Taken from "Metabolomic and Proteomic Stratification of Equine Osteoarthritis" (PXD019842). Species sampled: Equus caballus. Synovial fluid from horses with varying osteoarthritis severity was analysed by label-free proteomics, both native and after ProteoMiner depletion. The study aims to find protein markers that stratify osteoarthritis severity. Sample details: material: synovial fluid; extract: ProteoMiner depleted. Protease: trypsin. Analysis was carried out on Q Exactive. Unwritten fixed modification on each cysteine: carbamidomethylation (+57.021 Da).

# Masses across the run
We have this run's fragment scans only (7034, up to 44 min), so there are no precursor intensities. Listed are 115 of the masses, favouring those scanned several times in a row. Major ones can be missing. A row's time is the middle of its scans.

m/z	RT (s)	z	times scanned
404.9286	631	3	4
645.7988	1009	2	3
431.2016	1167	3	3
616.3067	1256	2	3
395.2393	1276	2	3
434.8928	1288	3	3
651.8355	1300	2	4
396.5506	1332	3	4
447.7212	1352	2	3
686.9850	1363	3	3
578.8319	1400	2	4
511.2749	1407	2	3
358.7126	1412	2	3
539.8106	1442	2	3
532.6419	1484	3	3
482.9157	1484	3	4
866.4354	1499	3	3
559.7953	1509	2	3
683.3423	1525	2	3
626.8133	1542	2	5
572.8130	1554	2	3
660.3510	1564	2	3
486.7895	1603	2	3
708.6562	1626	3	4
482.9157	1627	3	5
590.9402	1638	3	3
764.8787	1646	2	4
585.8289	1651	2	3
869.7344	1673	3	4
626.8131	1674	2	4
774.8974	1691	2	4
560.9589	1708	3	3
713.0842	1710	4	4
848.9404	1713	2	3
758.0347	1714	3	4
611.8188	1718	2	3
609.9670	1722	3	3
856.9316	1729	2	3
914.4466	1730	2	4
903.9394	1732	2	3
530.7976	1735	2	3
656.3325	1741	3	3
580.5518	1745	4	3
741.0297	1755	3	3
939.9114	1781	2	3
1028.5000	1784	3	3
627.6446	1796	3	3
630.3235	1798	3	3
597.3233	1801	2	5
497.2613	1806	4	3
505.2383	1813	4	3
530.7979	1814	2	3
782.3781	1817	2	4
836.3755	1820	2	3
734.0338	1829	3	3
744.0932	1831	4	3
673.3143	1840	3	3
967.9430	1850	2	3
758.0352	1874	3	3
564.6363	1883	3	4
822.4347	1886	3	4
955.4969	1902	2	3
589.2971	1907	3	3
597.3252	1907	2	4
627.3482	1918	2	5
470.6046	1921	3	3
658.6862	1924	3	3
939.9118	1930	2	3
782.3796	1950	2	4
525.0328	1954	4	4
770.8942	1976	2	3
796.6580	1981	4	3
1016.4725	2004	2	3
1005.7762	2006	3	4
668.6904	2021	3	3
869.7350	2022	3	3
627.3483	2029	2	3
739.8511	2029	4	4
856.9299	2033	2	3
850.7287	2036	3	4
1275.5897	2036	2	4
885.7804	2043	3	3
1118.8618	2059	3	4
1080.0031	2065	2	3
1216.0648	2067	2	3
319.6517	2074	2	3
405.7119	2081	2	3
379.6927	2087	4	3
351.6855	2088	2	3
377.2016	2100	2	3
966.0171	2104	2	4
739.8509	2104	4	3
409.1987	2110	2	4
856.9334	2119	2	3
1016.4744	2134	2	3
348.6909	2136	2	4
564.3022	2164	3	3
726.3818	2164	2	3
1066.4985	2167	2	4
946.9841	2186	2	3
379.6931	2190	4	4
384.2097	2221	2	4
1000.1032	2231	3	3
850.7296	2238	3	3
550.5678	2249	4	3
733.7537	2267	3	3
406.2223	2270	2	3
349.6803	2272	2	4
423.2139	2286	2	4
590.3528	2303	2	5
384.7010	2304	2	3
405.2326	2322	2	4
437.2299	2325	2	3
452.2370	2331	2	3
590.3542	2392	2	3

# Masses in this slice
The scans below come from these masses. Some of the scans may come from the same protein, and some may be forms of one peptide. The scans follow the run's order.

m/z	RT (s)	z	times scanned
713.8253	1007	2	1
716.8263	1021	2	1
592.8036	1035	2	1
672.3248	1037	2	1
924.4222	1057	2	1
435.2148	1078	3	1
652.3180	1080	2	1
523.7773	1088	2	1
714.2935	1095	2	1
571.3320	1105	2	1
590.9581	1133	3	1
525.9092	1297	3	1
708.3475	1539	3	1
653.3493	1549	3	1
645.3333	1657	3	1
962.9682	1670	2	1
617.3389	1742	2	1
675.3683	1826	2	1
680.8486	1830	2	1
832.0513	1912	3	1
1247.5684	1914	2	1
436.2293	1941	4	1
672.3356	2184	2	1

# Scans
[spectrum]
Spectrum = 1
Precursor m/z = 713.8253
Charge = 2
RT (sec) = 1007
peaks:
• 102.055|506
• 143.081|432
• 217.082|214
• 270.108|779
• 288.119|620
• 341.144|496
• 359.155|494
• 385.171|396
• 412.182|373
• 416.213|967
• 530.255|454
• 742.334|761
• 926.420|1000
Likeliest peptide: ASEAAAPSPDNPGDK
Reliability: 0.90
Alternatives: none
From: Tensin 3 (TNS3, A0A3Q2I8X2)
Marked peaks: imm(E) at 102.055; int(AA) at 143.081; int(SE) at 217.082; b3-18 at 270.108; b3 at 288.119; b4-18 at 341.144; b4 at 359.155; b5-18 at 412.182; y4 at 416.213; y5 at 530.255; y7 at 742.334; y9 at 926.420

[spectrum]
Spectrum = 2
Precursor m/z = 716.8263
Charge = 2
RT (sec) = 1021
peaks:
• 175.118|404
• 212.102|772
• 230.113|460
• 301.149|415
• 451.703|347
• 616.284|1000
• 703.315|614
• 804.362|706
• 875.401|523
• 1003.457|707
Likeliest peptide: ASAAEGAATSPPSCR
Reliability: 0.99
Alternatives: none
From: BTB domain-containing protein (LOC111771768, A0A3Q2KYR8)
Marked peaks: y1 at 175.118; b3-18 at 212.102; b3 at 230.113; b4 at 301.149; y5 at 616.284; y6 at 703.315; y7 at 804.362; y8 at 875.401; y10 at 1003.457

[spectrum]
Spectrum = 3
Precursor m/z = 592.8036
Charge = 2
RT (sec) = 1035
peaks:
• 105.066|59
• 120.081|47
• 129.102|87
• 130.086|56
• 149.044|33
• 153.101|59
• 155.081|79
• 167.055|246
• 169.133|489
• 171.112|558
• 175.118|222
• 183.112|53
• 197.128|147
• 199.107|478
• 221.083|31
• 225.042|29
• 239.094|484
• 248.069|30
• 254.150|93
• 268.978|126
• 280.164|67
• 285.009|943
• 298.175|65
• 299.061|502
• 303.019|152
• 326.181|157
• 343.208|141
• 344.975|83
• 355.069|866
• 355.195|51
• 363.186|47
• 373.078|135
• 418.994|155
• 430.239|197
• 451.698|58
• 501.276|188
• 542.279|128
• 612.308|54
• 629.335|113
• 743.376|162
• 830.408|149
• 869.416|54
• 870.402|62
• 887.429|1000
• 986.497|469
Likeliest peptide: TPVGSNQASPAR
Reliability: 0.99
Alternatives: none
From: Niban apoptosis regulator 1 (NIBAN1, A0A9L0THA7)
Marked peaks: int(PV-28) at 169.133; a2 at 171.112; y1 at 175.118; int(PV) at 197.128; b2 at 199.107; int(PVG) at 254.150; b3-18 at 280.164; b3 at 298.175; y3-17 at 326.181; y3 at 343.208; b4 at 355.195; y7-18^2 at 363.186; y4 at 430.239; y5 at 501.276; y11^2 at 542.279; y6-17 at 612.308; y6 at 629.335; y7 at 743.376; y8 at 830.408; y9-18 at 869.416; y9-17 at 870.402; y9 at 887.429; y10 at 986.497

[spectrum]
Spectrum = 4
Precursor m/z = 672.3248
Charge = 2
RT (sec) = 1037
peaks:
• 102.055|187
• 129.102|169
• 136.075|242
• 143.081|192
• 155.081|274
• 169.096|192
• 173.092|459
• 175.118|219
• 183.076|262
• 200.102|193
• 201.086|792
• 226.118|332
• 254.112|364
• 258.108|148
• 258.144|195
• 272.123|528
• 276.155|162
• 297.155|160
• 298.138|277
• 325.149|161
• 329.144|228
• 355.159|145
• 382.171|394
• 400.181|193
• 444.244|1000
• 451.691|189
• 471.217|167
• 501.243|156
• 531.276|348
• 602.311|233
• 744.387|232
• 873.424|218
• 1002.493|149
Likeliest peptide: EAAAGAEAAASPAEK
Reliability: 0.99
Alternatives: none
From: Myristoylated alanine-rich C-kinase substrate (MARCKS, A0A9L0R1A9)
Marked peaks: a1 at 102.055; y1-18 at 129.102; int(AA) at 143.081; int(PA) at 169.096; a2 at 173.092; b2-18 at 183.076; int(AAG) at 200.102; b2 at 201.086; b3-18 at 254.112; int(GAE) at 258.108; y2-18 at 258.144; b3 at 272.123; y2 at 276.155; int(PAE) at 298.138; b4-18 at 325.149; int(AGAE) at 329.144; b5-18 at 382.171; b5 at 400.181; y4 at 444.244; b6 at 471.217; y11^2 at 501.243; y5 at 531.276; y6 at 602.311; y8 at 744.387; y9 at 873.424

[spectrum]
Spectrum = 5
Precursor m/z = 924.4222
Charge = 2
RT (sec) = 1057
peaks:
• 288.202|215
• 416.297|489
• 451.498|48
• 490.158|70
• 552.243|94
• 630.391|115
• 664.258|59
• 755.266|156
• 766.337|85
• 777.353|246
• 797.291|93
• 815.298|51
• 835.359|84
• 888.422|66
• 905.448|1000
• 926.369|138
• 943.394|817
Likeliest peptide: no reliable match

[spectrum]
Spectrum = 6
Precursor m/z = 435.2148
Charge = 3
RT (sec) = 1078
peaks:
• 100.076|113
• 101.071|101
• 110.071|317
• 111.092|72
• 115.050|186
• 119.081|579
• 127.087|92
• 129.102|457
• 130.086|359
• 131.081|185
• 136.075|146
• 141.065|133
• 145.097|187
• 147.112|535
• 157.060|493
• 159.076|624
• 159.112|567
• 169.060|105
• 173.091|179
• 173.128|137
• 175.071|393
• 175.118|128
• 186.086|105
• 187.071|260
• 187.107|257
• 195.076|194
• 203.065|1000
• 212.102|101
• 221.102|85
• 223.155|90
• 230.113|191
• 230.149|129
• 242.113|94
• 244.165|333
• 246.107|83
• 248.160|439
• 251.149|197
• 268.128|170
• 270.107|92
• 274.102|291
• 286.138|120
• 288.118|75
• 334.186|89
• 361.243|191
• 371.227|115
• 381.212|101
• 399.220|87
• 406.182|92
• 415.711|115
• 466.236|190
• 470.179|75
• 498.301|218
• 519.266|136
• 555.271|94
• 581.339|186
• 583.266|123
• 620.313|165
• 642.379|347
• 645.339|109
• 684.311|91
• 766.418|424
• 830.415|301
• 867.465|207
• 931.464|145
Likeliest peptide: VSDATGQM[Oxidation]HLTK
Reliability: 0.99
Alternatives: none
From: Macrophage-capping protein (CAPG, A0A3Q2H7R9)
Marked peaks: imm(Q) at 101.071; imm(H) at 110.071; y1-18 at 129.102; y1-17 at 130.086; y1 at 147.112; a2 at 159.112; b2 at 187.107; int(ATG-18) at 212.102; int(ATG) at 230.113; y2-18 at 230.149; y2 at 248.160; int(DAT-18) at 270.107; int(SDA) at 274.102; int(DAT) at 288.118; y3 at 361.243; y7^2 at 415.711; y8^2 at 466.236; int(GQM[Oxidation]H) at 470.179; y4 at 498.301; y5-64 at 581.339; y5 at 645.339; y7-64 at 766.418; y7 at 830.415; y8-64 at 867.465; y8 at 931.464

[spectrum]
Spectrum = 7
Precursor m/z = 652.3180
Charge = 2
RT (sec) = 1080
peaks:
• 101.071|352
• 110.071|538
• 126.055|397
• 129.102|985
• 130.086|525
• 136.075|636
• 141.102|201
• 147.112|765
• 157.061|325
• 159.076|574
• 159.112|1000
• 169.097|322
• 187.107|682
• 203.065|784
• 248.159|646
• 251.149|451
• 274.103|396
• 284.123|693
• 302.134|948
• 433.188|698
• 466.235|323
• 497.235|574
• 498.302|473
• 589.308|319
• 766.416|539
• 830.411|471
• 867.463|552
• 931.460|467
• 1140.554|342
The same neutral mass as scan 6, at another charge and at about the same time. Shared peaks include scan 6's b2, y1, y2, y4, y7, y8 and y8^2.
Likeliest peptide: VSDATGQM[Oxidation]HLTK
Reliability: 0.99
Alternatives: none
From: Macrophage-capping protein (CAPG, A0A3Q2H7R9)
Marked peaks: imm(Q) at 101.071; imm(H) at 110.071; y1-18 at 129.102; y1-17 at 130.086; y1 at 147.112; int(TG) at 159.076; a2 at 159.112; b2-18 at 169.097; b2 at 187.107; int(SD) at 203.065; y2 at 248.159; int(HL) at 251.149; int(SDA) at 274.103; b3-18 at 284.123; b3 at 302.134; y8^2 at 466.235; y4 at 498.302; y7-64 at 766.416; y7 at 830.411; y8-64 at 867.463; y8 at 931.460; y11-64 at 1140.554

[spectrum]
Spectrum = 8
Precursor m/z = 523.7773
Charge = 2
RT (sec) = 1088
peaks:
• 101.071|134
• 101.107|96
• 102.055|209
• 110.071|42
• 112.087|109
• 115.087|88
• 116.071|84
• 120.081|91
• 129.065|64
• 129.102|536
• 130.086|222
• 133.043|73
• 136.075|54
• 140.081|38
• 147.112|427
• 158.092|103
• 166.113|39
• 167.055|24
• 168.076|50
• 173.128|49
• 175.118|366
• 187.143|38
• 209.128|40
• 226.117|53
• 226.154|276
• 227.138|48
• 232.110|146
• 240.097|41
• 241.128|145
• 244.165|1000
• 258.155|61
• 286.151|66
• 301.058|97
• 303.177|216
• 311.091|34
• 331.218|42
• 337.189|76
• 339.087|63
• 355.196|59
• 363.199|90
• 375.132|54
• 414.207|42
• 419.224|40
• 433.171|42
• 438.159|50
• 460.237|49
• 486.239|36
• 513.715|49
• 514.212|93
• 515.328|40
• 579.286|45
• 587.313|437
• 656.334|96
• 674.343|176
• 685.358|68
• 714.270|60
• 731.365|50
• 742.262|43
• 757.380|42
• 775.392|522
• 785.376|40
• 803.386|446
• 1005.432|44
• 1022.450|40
Likeliest peptide: TRTLDSEPK
Reliability: 0.99
Alternatives: none
From: Glutamine synthetase (GLUL, A0A9L0SUV0)
Marked peaks: imm(K) at 101.107; imm(E) at 102.055; imm(R-17) at 112.087; y1-18 at 129.102; y1-17 at 130.086; y1 at 147.112; y2-18 at 226.154; y2-17 at 227.138; b2-17 at 241.128; y2 at 244.165; b2 at 258.155; y3-18 at 355.196; y4 at 460.237; b5 at 587.313; b6-18 at 656.334; b6 at 674.343; a7 at 775.392; b7-18 at 785.376; b7 at 803.386

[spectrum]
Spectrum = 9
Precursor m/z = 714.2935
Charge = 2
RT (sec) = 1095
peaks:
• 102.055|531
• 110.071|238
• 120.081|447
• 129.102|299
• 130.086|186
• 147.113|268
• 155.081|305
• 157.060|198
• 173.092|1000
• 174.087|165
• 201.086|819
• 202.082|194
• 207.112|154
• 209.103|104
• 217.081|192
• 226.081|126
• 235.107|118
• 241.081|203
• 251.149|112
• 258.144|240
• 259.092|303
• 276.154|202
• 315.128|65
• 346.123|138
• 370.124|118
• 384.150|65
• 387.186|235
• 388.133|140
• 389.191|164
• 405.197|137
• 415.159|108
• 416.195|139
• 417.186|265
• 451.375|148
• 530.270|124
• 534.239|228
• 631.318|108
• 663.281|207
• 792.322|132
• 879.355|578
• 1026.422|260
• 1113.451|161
Likeliest peptide: AENSFSEEEEEK
Reliability: 0.99
Alternatives: none
From: COMM domain containing 10 (COMMD10, A0A9L0SZ72)
Marked peaks: imm(E) at 102.055; imm(F) at 120.081; y1-18 at 129.102; y1-17 at 130.086; y1 at 147.113; a2 at 173.092; int(NS-28) at 174.087; b2 at 201.086; int(NS) at 202.082; int(SF-28) at 207.112; int(SE) at 217.081; int(SF) at 235.107; int(EE-18) at 241.081; y2-18 at 258.144; int(EE) at 259.092; y2 at 276.154; b3 at 315.128; int(SEE) at 346.123; int(EEE-18) at 370.124; b4-18 at 384.150; y3-18 at 387.186; int(EEE) at 388.133; y3 at 405.197; y4 at 534.239; y5 at 663.281; y6 at 792.322; y7 at 879.355; y8 at 1026.422; y9 at 1113.451

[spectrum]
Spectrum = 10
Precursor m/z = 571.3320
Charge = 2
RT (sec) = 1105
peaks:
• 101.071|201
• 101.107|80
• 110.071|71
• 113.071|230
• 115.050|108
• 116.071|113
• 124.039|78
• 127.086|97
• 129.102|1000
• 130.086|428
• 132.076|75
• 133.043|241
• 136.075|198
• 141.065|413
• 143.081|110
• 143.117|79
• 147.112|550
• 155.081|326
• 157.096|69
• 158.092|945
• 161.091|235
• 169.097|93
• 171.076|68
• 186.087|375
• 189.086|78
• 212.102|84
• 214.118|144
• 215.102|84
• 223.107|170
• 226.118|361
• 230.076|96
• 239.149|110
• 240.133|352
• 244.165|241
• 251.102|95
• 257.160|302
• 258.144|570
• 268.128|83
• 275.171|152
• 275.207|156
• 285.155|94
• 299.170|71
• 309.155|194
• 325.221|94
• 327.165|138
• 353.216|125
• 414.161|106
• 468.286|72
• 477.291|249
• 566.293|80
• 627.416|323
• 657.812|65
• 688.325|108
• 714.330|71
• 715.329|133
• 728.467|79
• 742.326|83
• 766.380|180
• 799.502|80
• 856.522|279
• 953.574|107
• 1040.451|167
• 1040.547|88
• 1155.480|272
Likeliest peptide: TSPGATPAAIKK
Reliability: 0.99
Alternatives: none
From: Macrophage-capping protein (CAPG, A0A3Q2H7R9)
Marked peaks: imm(K) at 101.107; y1-18 at 129.102; y1-17 at 130.086; y1 at 147.112; a2 at 161.091; b2-18 at 171.076; b2 at 189.086; int(PGA) at 226.118; int(PAA) at 240.133; a3 at 258.144; b3-18 at 268.128; y2 at 275.207; int(PGAT) at 327.165; int(PAAI) at 353.216; y10-18^2 at 468.286; y10^2 at 477.291; y6 at 627.416; y7 at 728.467; y8 at 799.502; y9 at 856.522; y10 at 953.574

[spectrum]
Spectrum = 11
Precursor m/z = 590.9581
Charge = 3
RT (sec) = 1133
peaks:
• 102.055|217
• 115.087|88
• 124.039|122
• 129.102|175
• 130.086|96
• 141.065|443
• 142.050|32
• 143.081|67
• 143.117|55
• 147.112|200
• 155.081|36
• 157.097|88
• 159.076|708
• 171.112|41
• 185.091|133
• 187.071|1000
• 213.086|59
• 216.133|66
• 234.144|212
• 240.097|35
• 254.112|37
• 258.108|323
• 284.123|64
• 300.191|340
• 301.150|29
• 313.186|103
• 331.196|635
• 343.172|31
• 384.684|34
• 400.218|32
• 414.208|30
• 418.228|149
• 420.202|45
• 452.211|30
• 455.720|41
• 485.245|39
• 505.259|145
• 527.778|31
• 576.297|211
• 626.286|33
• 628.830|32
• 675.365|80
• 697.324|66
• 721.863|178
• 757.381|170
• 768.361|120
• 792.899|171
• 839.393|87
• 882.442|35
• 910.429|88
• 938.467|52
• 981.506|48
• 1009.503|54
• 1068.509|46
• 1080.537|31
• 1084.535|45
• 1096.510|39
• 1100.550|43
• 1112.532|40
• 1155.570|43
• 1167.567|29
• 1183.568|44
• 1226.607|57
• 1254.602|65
Likeliest peptide: GEAAGERPGEAAVASSPSK
Reliability: 0.99
Alternatives: none
From: Myristoylated alanine-rich C-kinase substrate (MARCKS, A0A9L0R1A9)
Marked peaks: imm(E) at 102.055; int(AA-28) at 115.087; y1-18 at 129.102; y1-17 at 130.086; int(AA) at 143.081; int(AV-28) at 143.117; y1 at 147.112; int(PG) at 155.081; y3-18^2 at 157.097; a2 at 159.076; int(AV) at 171.112; int(SP) at 185.091; b2 at 187.071; y2-18 at 216.133; y2 at 234.144; b3-18 at 240.097; b3 at 258.108; int(PGE) at 284.123; y3-18 at 313.186; y3 at 331.196; int(GER) at 343.172; b8^2 at 384.684; y4-18 at 400.218; int(AGER) at 414.208; y4 at 418.228; y5 at 505.259; y6 at 576.297; y13^2 at 628.830; y7 at 675.365; y15^2 at 721.863; y16^2 at 757.381; b8 at 768.361; y17^2 at 792.899; y12 at 1100.550

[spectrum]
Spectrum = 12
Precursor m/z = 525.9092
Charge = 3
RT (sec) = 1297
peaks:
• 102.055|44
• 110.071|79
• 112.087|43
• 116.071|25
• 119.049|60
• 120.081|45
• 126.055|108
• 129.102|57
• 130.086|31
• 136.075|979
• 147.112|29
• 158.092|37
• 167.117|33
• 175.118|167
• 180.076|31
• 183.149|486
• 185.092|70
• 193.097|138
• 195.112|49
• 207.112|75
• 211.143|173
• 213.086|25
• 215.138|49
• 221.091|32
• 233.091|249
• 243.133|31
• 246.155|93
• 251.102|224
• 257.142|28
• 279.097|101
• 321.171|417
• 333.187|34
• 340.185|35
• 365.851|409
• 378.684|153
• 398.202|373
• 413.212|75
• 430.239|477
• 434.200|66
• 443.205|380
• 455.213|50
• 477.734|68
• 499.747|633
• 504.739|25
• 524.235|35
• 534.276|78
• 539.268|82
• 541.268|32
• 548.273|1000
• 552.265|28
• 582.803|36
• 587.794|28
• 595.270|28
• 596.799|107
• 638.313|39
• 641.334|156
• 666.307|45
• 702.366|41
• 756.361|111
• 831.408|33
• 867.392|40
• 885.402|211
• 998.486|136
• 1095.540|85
Likeliest peptide: none found

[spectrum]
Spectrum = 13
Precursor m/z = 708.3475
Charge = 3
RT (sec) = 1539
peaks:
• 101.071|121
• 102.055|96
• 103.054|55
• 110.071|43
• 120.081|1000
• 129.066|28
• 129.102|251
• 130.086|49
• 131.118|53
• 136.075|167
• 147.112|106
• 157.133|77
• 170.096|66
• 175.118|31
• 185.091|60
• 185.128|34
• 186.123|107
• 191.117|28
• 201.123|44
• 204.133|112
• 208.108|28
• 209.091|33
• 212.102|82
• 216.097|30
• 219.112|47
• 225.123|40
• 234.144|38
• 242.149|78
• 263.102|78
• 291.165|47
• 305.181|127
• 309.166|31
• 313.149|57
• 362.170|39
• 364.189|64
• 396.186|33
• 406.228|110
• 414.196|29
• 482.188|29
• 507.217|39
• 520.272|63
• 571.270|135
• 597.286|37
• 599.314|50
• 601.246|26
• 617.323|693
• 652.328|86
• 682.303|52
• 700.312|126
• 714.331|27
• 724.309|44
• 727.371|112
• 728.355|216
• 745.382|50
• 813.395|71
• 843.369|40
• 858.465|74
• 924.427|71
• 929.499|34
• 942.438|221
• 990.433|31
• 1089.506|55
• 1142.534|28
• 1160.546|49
Likeliest peptide: no peptide assigned

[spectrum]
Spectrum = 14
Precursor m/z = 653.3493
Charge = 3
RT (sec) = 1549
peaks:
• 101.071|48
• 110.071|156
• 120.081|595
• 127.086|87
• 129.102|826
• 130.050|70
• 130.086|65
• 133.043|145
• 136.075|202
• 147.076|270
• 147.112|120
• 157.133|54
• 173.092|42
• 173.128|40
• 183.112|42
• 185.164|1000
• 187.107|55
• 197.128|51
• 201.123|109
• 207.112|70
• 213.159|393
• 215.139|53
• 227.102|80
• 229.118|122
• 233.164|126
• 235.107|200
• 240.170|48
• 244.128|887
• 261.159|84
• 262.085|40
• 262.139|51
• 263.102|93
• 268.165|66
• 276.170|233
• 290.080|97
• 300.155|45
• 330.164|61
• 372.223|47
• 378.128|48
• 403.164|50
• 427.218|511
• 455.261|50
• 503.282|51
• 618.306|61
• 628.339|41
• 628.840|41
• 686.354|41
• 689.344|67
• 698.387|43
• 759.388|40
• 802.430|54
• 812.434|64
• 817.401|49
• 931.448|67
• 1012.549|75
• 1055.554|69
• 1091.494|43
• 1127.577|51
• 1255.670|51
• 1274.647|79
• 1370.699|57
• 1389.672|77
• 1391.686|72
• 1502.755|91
Likeliest peptide: IVIDFDSINSRPTQKPQ
Reliability: 0.99
Alternatives: none
From: Deoxycytidylate deaminase (DCTD, A0A9L0R4B8)
Marked peaks: imm(Q) at 101.071; imm(F) at 120.081; y1-17 at 130.050; y1 at 147.076; int(SI-28) at 173.128; int(SI-18) at 183.112; a2 at 185.164; int(SI) at 201.123; b2 at 213.159; y2-17 at 227.102; int(ID) at 229.118; int(DF-28) at 235.107; y2 at 244.128; int(DF) at 263.102; y3 at 372.223; int(DFD) at 378.128; int(PTQK) at 455.261; y11^2 at 628.339; y11^2 M+1 at 628.840; y6 at 698.387; y13^2 at 759.388; y9 at 1055.554; y11 at 1255.670; y12 at 1370.699

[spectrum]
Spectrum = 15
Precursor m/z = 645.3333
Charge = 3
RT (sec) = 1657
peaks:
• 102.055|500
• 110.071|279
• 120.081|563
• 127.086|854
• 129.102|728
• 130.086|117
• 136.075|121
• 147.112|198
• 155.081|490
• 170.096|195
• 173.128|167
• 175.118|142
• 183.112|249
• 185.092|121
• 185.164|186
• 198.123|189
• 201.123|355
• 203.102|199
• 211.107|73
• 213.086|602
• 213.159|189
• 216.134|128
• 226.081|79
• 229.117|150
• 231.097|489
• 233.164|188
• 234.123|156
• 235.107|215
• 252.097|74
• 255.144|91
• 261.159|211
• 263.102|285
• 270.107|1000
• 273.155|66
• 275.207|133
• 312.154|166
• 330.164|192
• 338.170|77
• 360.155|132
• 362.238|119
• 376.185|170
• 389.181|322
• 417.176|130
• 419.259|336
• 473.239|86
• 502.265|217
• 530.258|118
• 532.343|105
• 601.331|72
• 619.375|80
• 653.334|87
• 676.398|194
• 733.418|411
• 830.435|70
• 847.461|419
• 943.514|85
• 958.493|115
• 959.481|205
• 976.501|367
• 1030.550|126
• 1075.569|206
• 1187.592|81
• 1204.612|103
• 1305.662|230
Likeliest peptide: GPDFLVTEVENGGSLGSKK
Reliability: 0.99
Alternatives: none
From: Pyruvate kinase (PKM, A0A3Q2I196)
Marked peaks: imm(E) at 102.055; imm(F) at 120.081; a2 at 127.086; y1-18 at 129.102; y1-17 at 130.086; y1 at 147.112; b2 at 155.081; int(VT-28) at 173.128; int(VT-18) at 183.112; int(PD-28) at 185.092; int(LV-28) at 185.164; int(SK-18) at 198.123; int(VT) at 201.123; int(TE-28) at 203.102; int(EV-18) at 211.107; int(PD) at 213.086; int(LV) at 213.159; int(SK) at 216.134; int(EV) at 229.117; int(TE) at 231.097; int(FL-28) at 233.164; int(DF-28) at 235.107; b3-18 at 252.097; int(GSK-18) at 255.144; int(FL) at 261.159; int(DF) at 263.102; b3 at 270.107; int(GSK) at 273.155; y2 at 275.207; int(VTE-18) at 312.154; int(VTE) at 330.164; int(PDF) at 360.155; y3 at 362.238; int(DFL) at 376.185; a4 at 389.181; b4 at 417.176; y4 at 419.259; int(PDFL) at 473.239; a5 at 502.265; b5 at 530.258; y5 at 532.343; y6 at 619.375; y13^2 at 653.334; y7 at 676.398; y8 at 733.418; y9-17 at 830.435; y9 at 847.461; b9 at 958.493; y10-17 at 959.481; y10 at 976.501; y11 at 1075.569; y12-17 at 1187.592; y12 at 1204.612; y13 at 1305.662

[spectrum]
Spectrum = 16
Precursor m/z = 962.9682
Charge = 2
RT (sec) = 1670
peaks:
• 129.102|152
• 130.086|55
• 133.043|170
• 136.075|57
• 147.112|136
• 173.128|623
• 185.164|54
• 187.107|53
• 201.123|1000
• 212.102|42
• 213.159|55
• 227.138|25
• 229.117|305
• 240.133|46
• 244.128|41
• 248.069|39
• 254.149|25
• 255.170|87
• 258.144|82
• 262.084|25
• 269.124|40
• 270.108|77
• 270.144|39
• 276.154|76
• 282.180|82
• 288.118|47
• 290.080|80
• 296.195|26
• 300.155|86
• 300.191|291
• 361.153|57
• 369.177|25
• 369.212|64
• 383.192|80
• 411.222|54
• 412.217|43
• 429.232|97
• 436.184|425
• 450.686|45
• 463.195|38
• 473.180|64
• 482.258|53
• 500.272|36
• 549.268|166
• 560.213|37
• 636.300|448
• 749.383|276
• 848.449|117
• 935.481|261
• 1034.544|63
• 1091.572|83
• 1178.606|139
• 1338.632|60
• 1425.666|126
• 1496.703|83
Likeliest peptide: SLVEASCSGVSVLSLCEK
Reliability: 0.99
Alternatives: none
From: Proliferation-associated protein 2G4 (PA2G4, F7CMH2)
Marked peaks: y1-18 at 129.102; y1-17 at 130.086; imm(C(cam)) at 133.043; y1 at 147.112; a2 at 173.128; int(LV-28) at 185.164; int(VS) at 187.107; b2 at 201.123; int(LV) at 213.159; int(VE) at 229.117; int(SGV) at 244.128; int(SC) at 248.069; y2-18 at 258.144; int(CE-28) at 262.084; int(EAS-18) at 270.108; y2 at 276.154; b3-18 at 282.180; int(EAS) at 288.118; int(CE) at 290.080; int(VEA) at 300.155; b3 at 300.191; int(SLC) at 361.153; b4-18 at 411.222; b4 at 429.232; y3 at 436.184; b5-18 at 482.258; b5 at 500.272; y4 at 549.268; y5 at 636.300; y6 at 749.383; y7 at 848.449; y8 at 935.481; y9 at 1034.544; y10 at 1091.572; y11 at 1178.606; y12 at 1338.632; y13 at 1425.666; y14 at 1496.703

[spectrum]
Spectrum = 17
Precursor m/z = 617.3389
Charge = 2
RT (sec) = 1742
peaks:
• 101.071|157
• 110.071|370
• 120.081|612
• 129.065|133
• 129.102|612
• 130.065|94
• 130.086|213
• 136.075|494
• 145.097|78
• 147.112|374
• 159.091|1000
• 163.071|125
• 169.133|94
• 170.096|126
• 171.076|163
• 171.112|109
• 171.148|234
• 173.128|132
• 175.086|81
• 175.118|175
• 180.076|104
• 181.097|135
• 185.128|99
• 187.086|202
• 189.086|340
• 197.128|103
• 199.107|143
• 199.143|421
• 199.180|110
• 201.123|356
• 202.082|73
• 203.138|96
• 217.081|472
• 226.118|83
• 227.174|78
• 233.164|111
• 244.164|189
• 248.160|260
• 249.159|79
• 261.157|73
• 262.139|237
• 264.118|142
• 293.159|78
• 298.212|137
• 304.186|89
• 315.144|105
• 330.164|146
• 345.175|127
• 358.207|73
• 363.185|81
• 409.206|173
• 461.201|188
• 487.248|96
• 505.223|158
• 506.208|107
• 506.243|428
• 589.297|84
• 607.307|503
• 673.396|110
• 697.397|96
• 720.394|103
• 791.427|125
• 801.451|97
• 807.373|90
Likeliest peptide: TDIIALPTFDK
Reliability: 0.99
Alternatives: none
From: Aminopeptidase (LVRN, F6X9V1)
Marked peaks: imm(F) at 120.081; y1-18 at 129.102; y1-17 at 130.086; y1 at 147.112; a2 at 189.086; b2 at 217.081; y2 at 262.139; int(IIA) at 298.212; b3 at 330.164; y3 at 409.206; int(PTFD) at 461.201; y5-18 at 589.297; y5 at 607.307; y6 at 720.394; y7 at 791.427

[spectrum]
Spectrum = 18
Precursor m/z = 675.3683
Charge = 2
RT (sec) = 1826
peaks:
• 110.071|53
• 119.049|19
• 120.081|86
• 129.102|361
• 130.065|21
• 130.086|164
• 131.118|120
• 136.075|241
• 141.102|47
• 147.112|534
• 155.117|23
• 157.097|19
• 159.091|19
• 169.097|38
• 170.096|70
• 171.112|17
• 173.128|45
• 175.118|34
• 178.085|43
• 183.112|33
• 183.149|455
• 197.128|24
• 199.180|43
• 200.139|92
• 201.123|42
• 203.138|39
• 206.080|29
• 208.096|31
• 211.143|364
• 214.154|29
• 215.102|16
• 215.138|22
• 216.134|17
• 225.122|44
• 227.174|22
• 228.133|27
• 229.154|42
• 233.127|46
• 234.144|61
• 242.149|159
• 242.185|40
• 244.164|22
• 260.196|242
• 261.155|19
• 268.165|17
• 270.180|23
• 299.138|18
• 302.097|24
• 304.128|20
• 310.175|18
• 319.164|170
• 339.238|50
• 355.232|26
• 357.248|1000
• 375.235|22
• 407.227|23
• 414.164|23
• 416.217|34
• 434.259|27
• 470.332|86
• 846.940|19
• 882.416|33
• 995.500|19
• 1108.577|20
Likeliest peptide: LQLIDDAFSLSK
Reliability: 0.99
Alternatives: none
From: Aminopeptidase (LVRN, F6X9V1)
Marked peaks: imm(F) at 120.081; y1-18 at 129.102; y1-17 at 130.086; y1 at 147.112; a2 at 214.154; y2-18 at 216.134; b2-17 at 225.122; y2 at 234.144; b2 at 242.149; int(DDA) at 302.097; b3 at 355.232; y4 at 434.259; y8 at 882.416; y9 at 995.500; y10 at 1108.577

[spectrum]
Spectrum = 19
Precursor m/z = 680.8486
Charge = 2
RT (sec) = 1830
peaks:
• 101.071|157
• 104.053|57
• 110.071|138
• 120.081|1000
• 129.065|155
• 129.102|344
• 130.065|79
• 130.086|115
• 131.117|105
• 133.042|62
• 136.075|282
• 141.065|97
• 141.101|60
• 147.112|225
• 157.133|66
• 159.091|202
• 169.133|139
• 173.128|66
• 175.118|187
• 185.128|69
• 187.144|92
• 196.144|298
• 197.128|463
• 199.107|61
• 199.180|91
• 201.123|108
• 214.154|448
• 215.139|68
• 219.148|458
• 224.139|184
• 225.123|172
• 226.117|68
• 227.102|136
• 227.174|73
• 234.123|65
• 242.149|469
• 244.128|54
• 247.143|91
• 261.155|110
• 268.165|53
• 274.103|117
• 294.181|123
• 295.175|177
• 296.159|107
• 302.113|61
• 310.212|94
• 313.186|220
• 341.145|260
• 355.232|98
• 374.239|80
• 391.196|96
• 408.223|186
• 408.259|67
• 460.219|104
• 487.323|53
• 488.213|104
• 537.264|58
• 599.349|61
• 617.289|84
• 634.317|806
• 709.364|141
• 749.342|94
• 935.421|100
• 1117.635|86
Likeliest peptide: QLALWDPENFK
Reliability: 0.99
Alternatives: none
From: Coronin (CORO1B, F7CVF5)
Marked peaks: a1 at 101.071; imm(F) at 120.081; y1-18 at 129.102; y1-17 at 130.086; y1 at 147.112; int(LA-28) at 157.133; imm(W) at 159.091; int(LA) at 185.128; int(PE-28) at 199.107; a2 at 214.154; b2-18 at 224.139; b2-17 at 225.123; int(PE) at 227.102; b2 at 242.149; y2 at 294.181; b3-18 at 295.175; b3-17 at 296.159; int(WD) at 302.113; b3 at 313.186; int(PEN) at 341.145; y3-17 at 391.196; y3 at 408.223; b4-18 at 408.259; int(PENF) at 488.213; y4 at 537.264; y5-17 at 617.289; y5 at 634.317; b6-18 at 709.364; y6 at 749.342; y7 at 935.421

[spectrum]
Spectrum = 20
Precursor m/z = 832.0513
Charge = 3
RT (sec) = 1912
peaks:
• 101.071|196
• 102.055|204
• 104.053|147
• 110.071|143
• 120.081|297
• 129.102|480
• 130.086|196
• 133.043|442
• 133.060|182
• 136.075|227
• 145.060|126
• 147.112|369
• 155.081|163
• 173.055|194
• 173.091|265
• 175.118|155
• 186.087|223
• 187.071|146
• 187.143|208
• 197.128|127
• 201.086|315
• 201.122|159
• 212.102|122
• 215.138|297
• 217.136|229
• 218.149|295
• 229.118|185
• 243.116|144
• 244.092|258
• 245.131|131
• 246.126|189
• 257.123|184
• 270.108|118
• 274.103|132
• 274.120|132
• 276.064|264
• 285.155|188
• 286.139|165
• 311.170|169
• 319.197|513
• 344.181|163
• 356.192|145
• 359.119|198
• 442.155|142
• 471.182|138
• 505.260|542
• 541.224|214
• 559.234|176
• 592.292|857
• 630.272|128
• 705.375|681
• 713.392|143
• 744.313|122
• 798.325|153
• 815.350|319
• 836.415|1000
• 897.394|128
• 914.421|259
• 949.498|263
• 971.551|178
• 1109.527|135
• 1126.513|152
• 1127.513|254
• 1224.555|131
Likeliest peptide: AEGSDVANAVLDGADCIMLSGETAK
Reliability: 0.99
Alternatives: none
From: Pyruvate kinase (PKM, A0A3Q2I196)
Marked peaks: imm(E) at 102.055; imm(M) at 104.053; y1-18 at 129.102; y1-17 at 130.086; imm(C(cam)) at 133.043; int(GS) at 145.060; y1 at 147.112; int(DG) at 173.055; a2 at 173.091; int(AN) at 186.087; int(EG) at 187.071; b2 at 201.086; y2-17 at 201.122; int(IM-28) at 217.136; y2 at 218.149; int(LD) at 229.118; int(DGA) at 244.092; int(IM) at 245.131; int(CI-28) at 246.126; int(ANA) at 257.123; int(EGS) at 274.103; int(CI) at 274.120; int(DC) at 276.064; int(VAN) at 285.155; int(DVA) at 286.139; y3 at 319.197; int(VANA) at 356.192; int(DGAD) at 359.119; b5-18 at 442.155; y5 at 505.260; b6-18 at 541.224; b6 at 559.234; y6 at 592.292; b7 at 630.272; y7 at 705.375; b8 at 744.313; b9-17 at 798.325; b9 at 815.350; y8 at 836.415; b10-17 at 897.394; b10 at 914.421; y9 at 949.498; y10 at 1109.527; y11 at 1224.555

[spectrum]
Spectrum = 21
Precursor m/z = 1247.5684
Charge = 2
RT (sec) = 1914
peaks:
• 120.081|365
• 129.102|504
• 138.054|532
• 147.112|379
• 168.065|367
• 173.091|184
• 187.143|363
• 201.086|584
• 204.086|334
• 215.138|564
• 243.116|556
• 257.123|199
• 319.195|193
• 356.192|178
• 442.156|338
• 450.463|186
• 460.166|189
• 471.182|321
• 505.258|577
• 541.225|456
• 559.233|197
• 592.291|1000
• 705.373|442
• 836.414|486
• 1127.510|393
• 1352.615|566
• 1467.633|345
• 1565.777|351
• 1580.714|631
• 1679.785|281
Same neutral mass as scan 20, at another charge and at about the same time. The peaks in common include that scan's b2, b6, y1, y3, y5, y6, y7 and y8.
Likeliest peptide: AEGSDVANAVLDGADCIMLSGETAK
Reliability: 0.99
Alternatives: none
From: Pyruvate kinase (PKM, A0A3Q2I196)
Marked peaks: y1-18 at 129.102; y1 at 147.112; a2 at 173.091; b2 at 201.086; int(ANA) at 257.123; y3 at 319.195; int(VANA) at 356.192; b5-18 at 442.156; b5 at 460.166; y5 at 505.258; b6-18 at 541.225; b6 at 559.233; y6 at 592.291; y7 at 705.373; y8 at 836.414; y13 at 1352.615; y14 at 1467.633; y15 at 1580.714; y16 at 1679.785

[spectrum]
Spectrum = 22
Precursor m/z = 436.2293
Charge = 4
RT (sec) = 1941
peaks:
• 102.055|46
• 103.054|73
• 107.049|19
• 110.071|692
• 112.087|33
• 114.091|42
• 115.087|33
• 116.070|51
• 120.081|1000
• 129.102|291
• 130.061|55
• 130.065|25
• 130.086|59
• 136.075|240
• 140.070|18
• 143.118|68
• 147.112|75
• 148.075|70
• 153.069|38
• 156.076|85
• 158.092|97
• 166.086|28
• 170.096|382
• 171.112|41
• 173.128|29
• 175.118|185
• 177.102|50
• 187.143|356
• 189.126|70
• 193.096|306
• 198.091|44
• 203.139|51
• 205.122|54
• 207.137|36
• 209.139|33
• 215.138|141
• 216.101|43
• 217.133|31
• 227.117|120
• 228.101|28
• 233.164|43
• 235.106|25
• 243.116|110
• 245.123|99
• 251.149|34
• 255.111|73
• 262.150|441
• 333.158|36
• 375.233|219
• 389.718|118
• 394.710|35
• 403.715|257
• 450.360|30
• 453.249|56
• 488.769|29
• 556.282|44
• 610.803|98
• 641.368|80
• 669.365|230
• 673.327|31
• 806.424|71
Likeliest peptide: ERQAALHVAEDFISR
Reliability: 0.99
Alternatives: none
From: Macrophage-capping protein (CAPG, A0A3Q2H7R9)
Marked peaks: a1 at 102.055; imm(H) at 110.071; imm(R-17) at 112.087; imm(F) at 120.081; int(VA-28) at 143.118; y1-17 at 158.092; int(VA) at 171.112; y1 at 175.118; y2-17 at 245.123; int(LH) at 251.149; y2 at 262.150; y3 at 375.233; b7-18^2 at 394.710; b7^2 at 403.715; b8^2 at 453.249; b9^2 at 488.769; b5 at 556.282; b11^2 at 610.803; a6 at 641.368; b6 at 669.365; b7 at 806.424

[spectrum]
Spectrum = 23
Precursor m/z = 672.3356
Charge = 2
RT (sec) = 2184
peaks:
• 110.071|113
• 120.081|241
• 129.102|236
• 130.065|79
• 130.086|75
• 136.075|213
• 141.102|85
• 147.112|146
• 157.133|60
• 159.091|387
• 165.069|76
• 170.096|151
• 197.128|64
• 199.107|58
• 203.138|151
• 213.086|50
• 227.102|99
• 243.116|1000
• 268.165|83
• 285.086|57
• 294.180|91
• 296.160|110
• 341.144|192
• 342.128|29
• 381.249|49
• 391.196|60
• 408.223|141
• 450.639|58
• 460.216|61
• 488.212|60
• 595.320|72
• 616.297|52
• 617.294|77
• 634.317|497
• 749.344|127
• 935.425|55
Relative to scan 19, this peptide measures about 17.03 Da lighter. The peaks in common include scan 19's y1, y2, y3, y5, y6 and y7. Shifted by that mass: that scan's b3 to 296.160.
Likeliest peptide: [Gln->pyro-Glu]-QLALWDPENFK
Reliability: 0.99
Alternatives: none
From: Coronin (CORO1B, F7CVF5)
Marked peaks: imm(F) at 120.081; y1-18 at 129.102; y1-17 at 130.086; y1 at 147.112; imm(W) at 159.091; a2 at 197.128; int(PE-28) at 199.107; int(DP) at 213.086; int(PE) at 227.102; a3 at 268.165; y2 at 294.180; b3 at 296.160; int(PEN) at 341.144; int(DPE) at 342.128; y3-17 at 391.196; y3 at 408.223; int(PENF) at 488.212; b5 at 595.320; y5-17 at 617.294; y5 at 634.317; y6 at 749.344; y7 at 935.425

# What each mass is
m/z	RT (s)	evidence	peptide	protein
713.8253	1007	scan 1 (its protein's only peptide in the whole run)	ASEAAAPSPDNPGDK	TNS3 (rests on one peptide)
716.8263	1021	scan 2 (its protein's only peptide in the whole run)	ASAAEGAATSPPSCR	BTB domain-containing protein (A0A3Q2KYR8) (rests on one peptide)
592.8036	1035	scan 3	TPVGSNQASPAR	NIBAN1
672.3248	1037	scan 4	EAAAGAEAAASPAEK	MARCKS
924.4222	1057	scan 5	unknown	-
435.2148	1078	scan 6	VSDATGQM[Oxidation]HLTK	CAPG
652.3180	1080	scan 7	VSDATGQM[Oxidation]HLTK	CAPG
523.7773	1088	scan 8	TRTLDSEPK	GLUL
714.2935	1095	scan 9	AENSFSEEEEEK	COMMD10
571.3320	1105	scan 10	TSPGATPAAIKK	CAPG
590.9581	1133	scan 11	GEAAGERPGEAAVASSPSK	MARCKS
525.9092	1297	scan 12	unknown	-
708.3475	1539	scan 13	unknown	-
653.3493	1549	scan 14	IVIDFDSINSRPTQKPQ	DCTD
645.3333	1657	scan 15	GPDFLVTEVENGGSLGSKK	PKM
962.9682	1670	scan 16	SLVEASCSGVSVLSLCEK	PA2G4
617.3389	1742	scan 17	TDIIALPTFDK	LVRN
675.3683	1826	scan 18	LQLIDDAFSLSK	LVRN
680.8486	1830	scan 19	QLALWDPENFK	CORO1B
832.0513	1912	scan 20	AEGSDVANAVLDGADCIMLSGETAK	PKM
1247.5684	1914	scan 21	AEGSDVANAVLDGADCIMLSGETAK	PKM
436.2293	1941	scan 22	ERQAALHVAEDFISR	CAPG
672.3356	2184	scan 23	[Gln->pyro-Glu]-QLALWDPENFK	CORO1B

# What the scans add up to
- Scans 4 and 11: 2 peptides of Myristoylated alanine-rich C-kinase substrate (MARCKS, A0A9L0R1A9). These scans cover residues 12-30 and 89-103 of its 331 residues.
- Scans 6, 7, 10 and 22: 3 peptides of Macrophage-capping protein (CAPG, A0A3Q2H7R9). These scans cover residues 233-244, 360-371 and 411-425 of its 454 residues.
- Scans 15, 20 and 21: 2 peptides of Pyruvate kinase (PKM, A0A3Q2I196). These scans cover residues 255-273 and 409-433 of its 597 residues.
- Scans 17 and 18: 2 peptides of Aminopeptidase (LVRN, F6X9V1). These scans cover residues 369-379 and 689-700 of its 992 residues.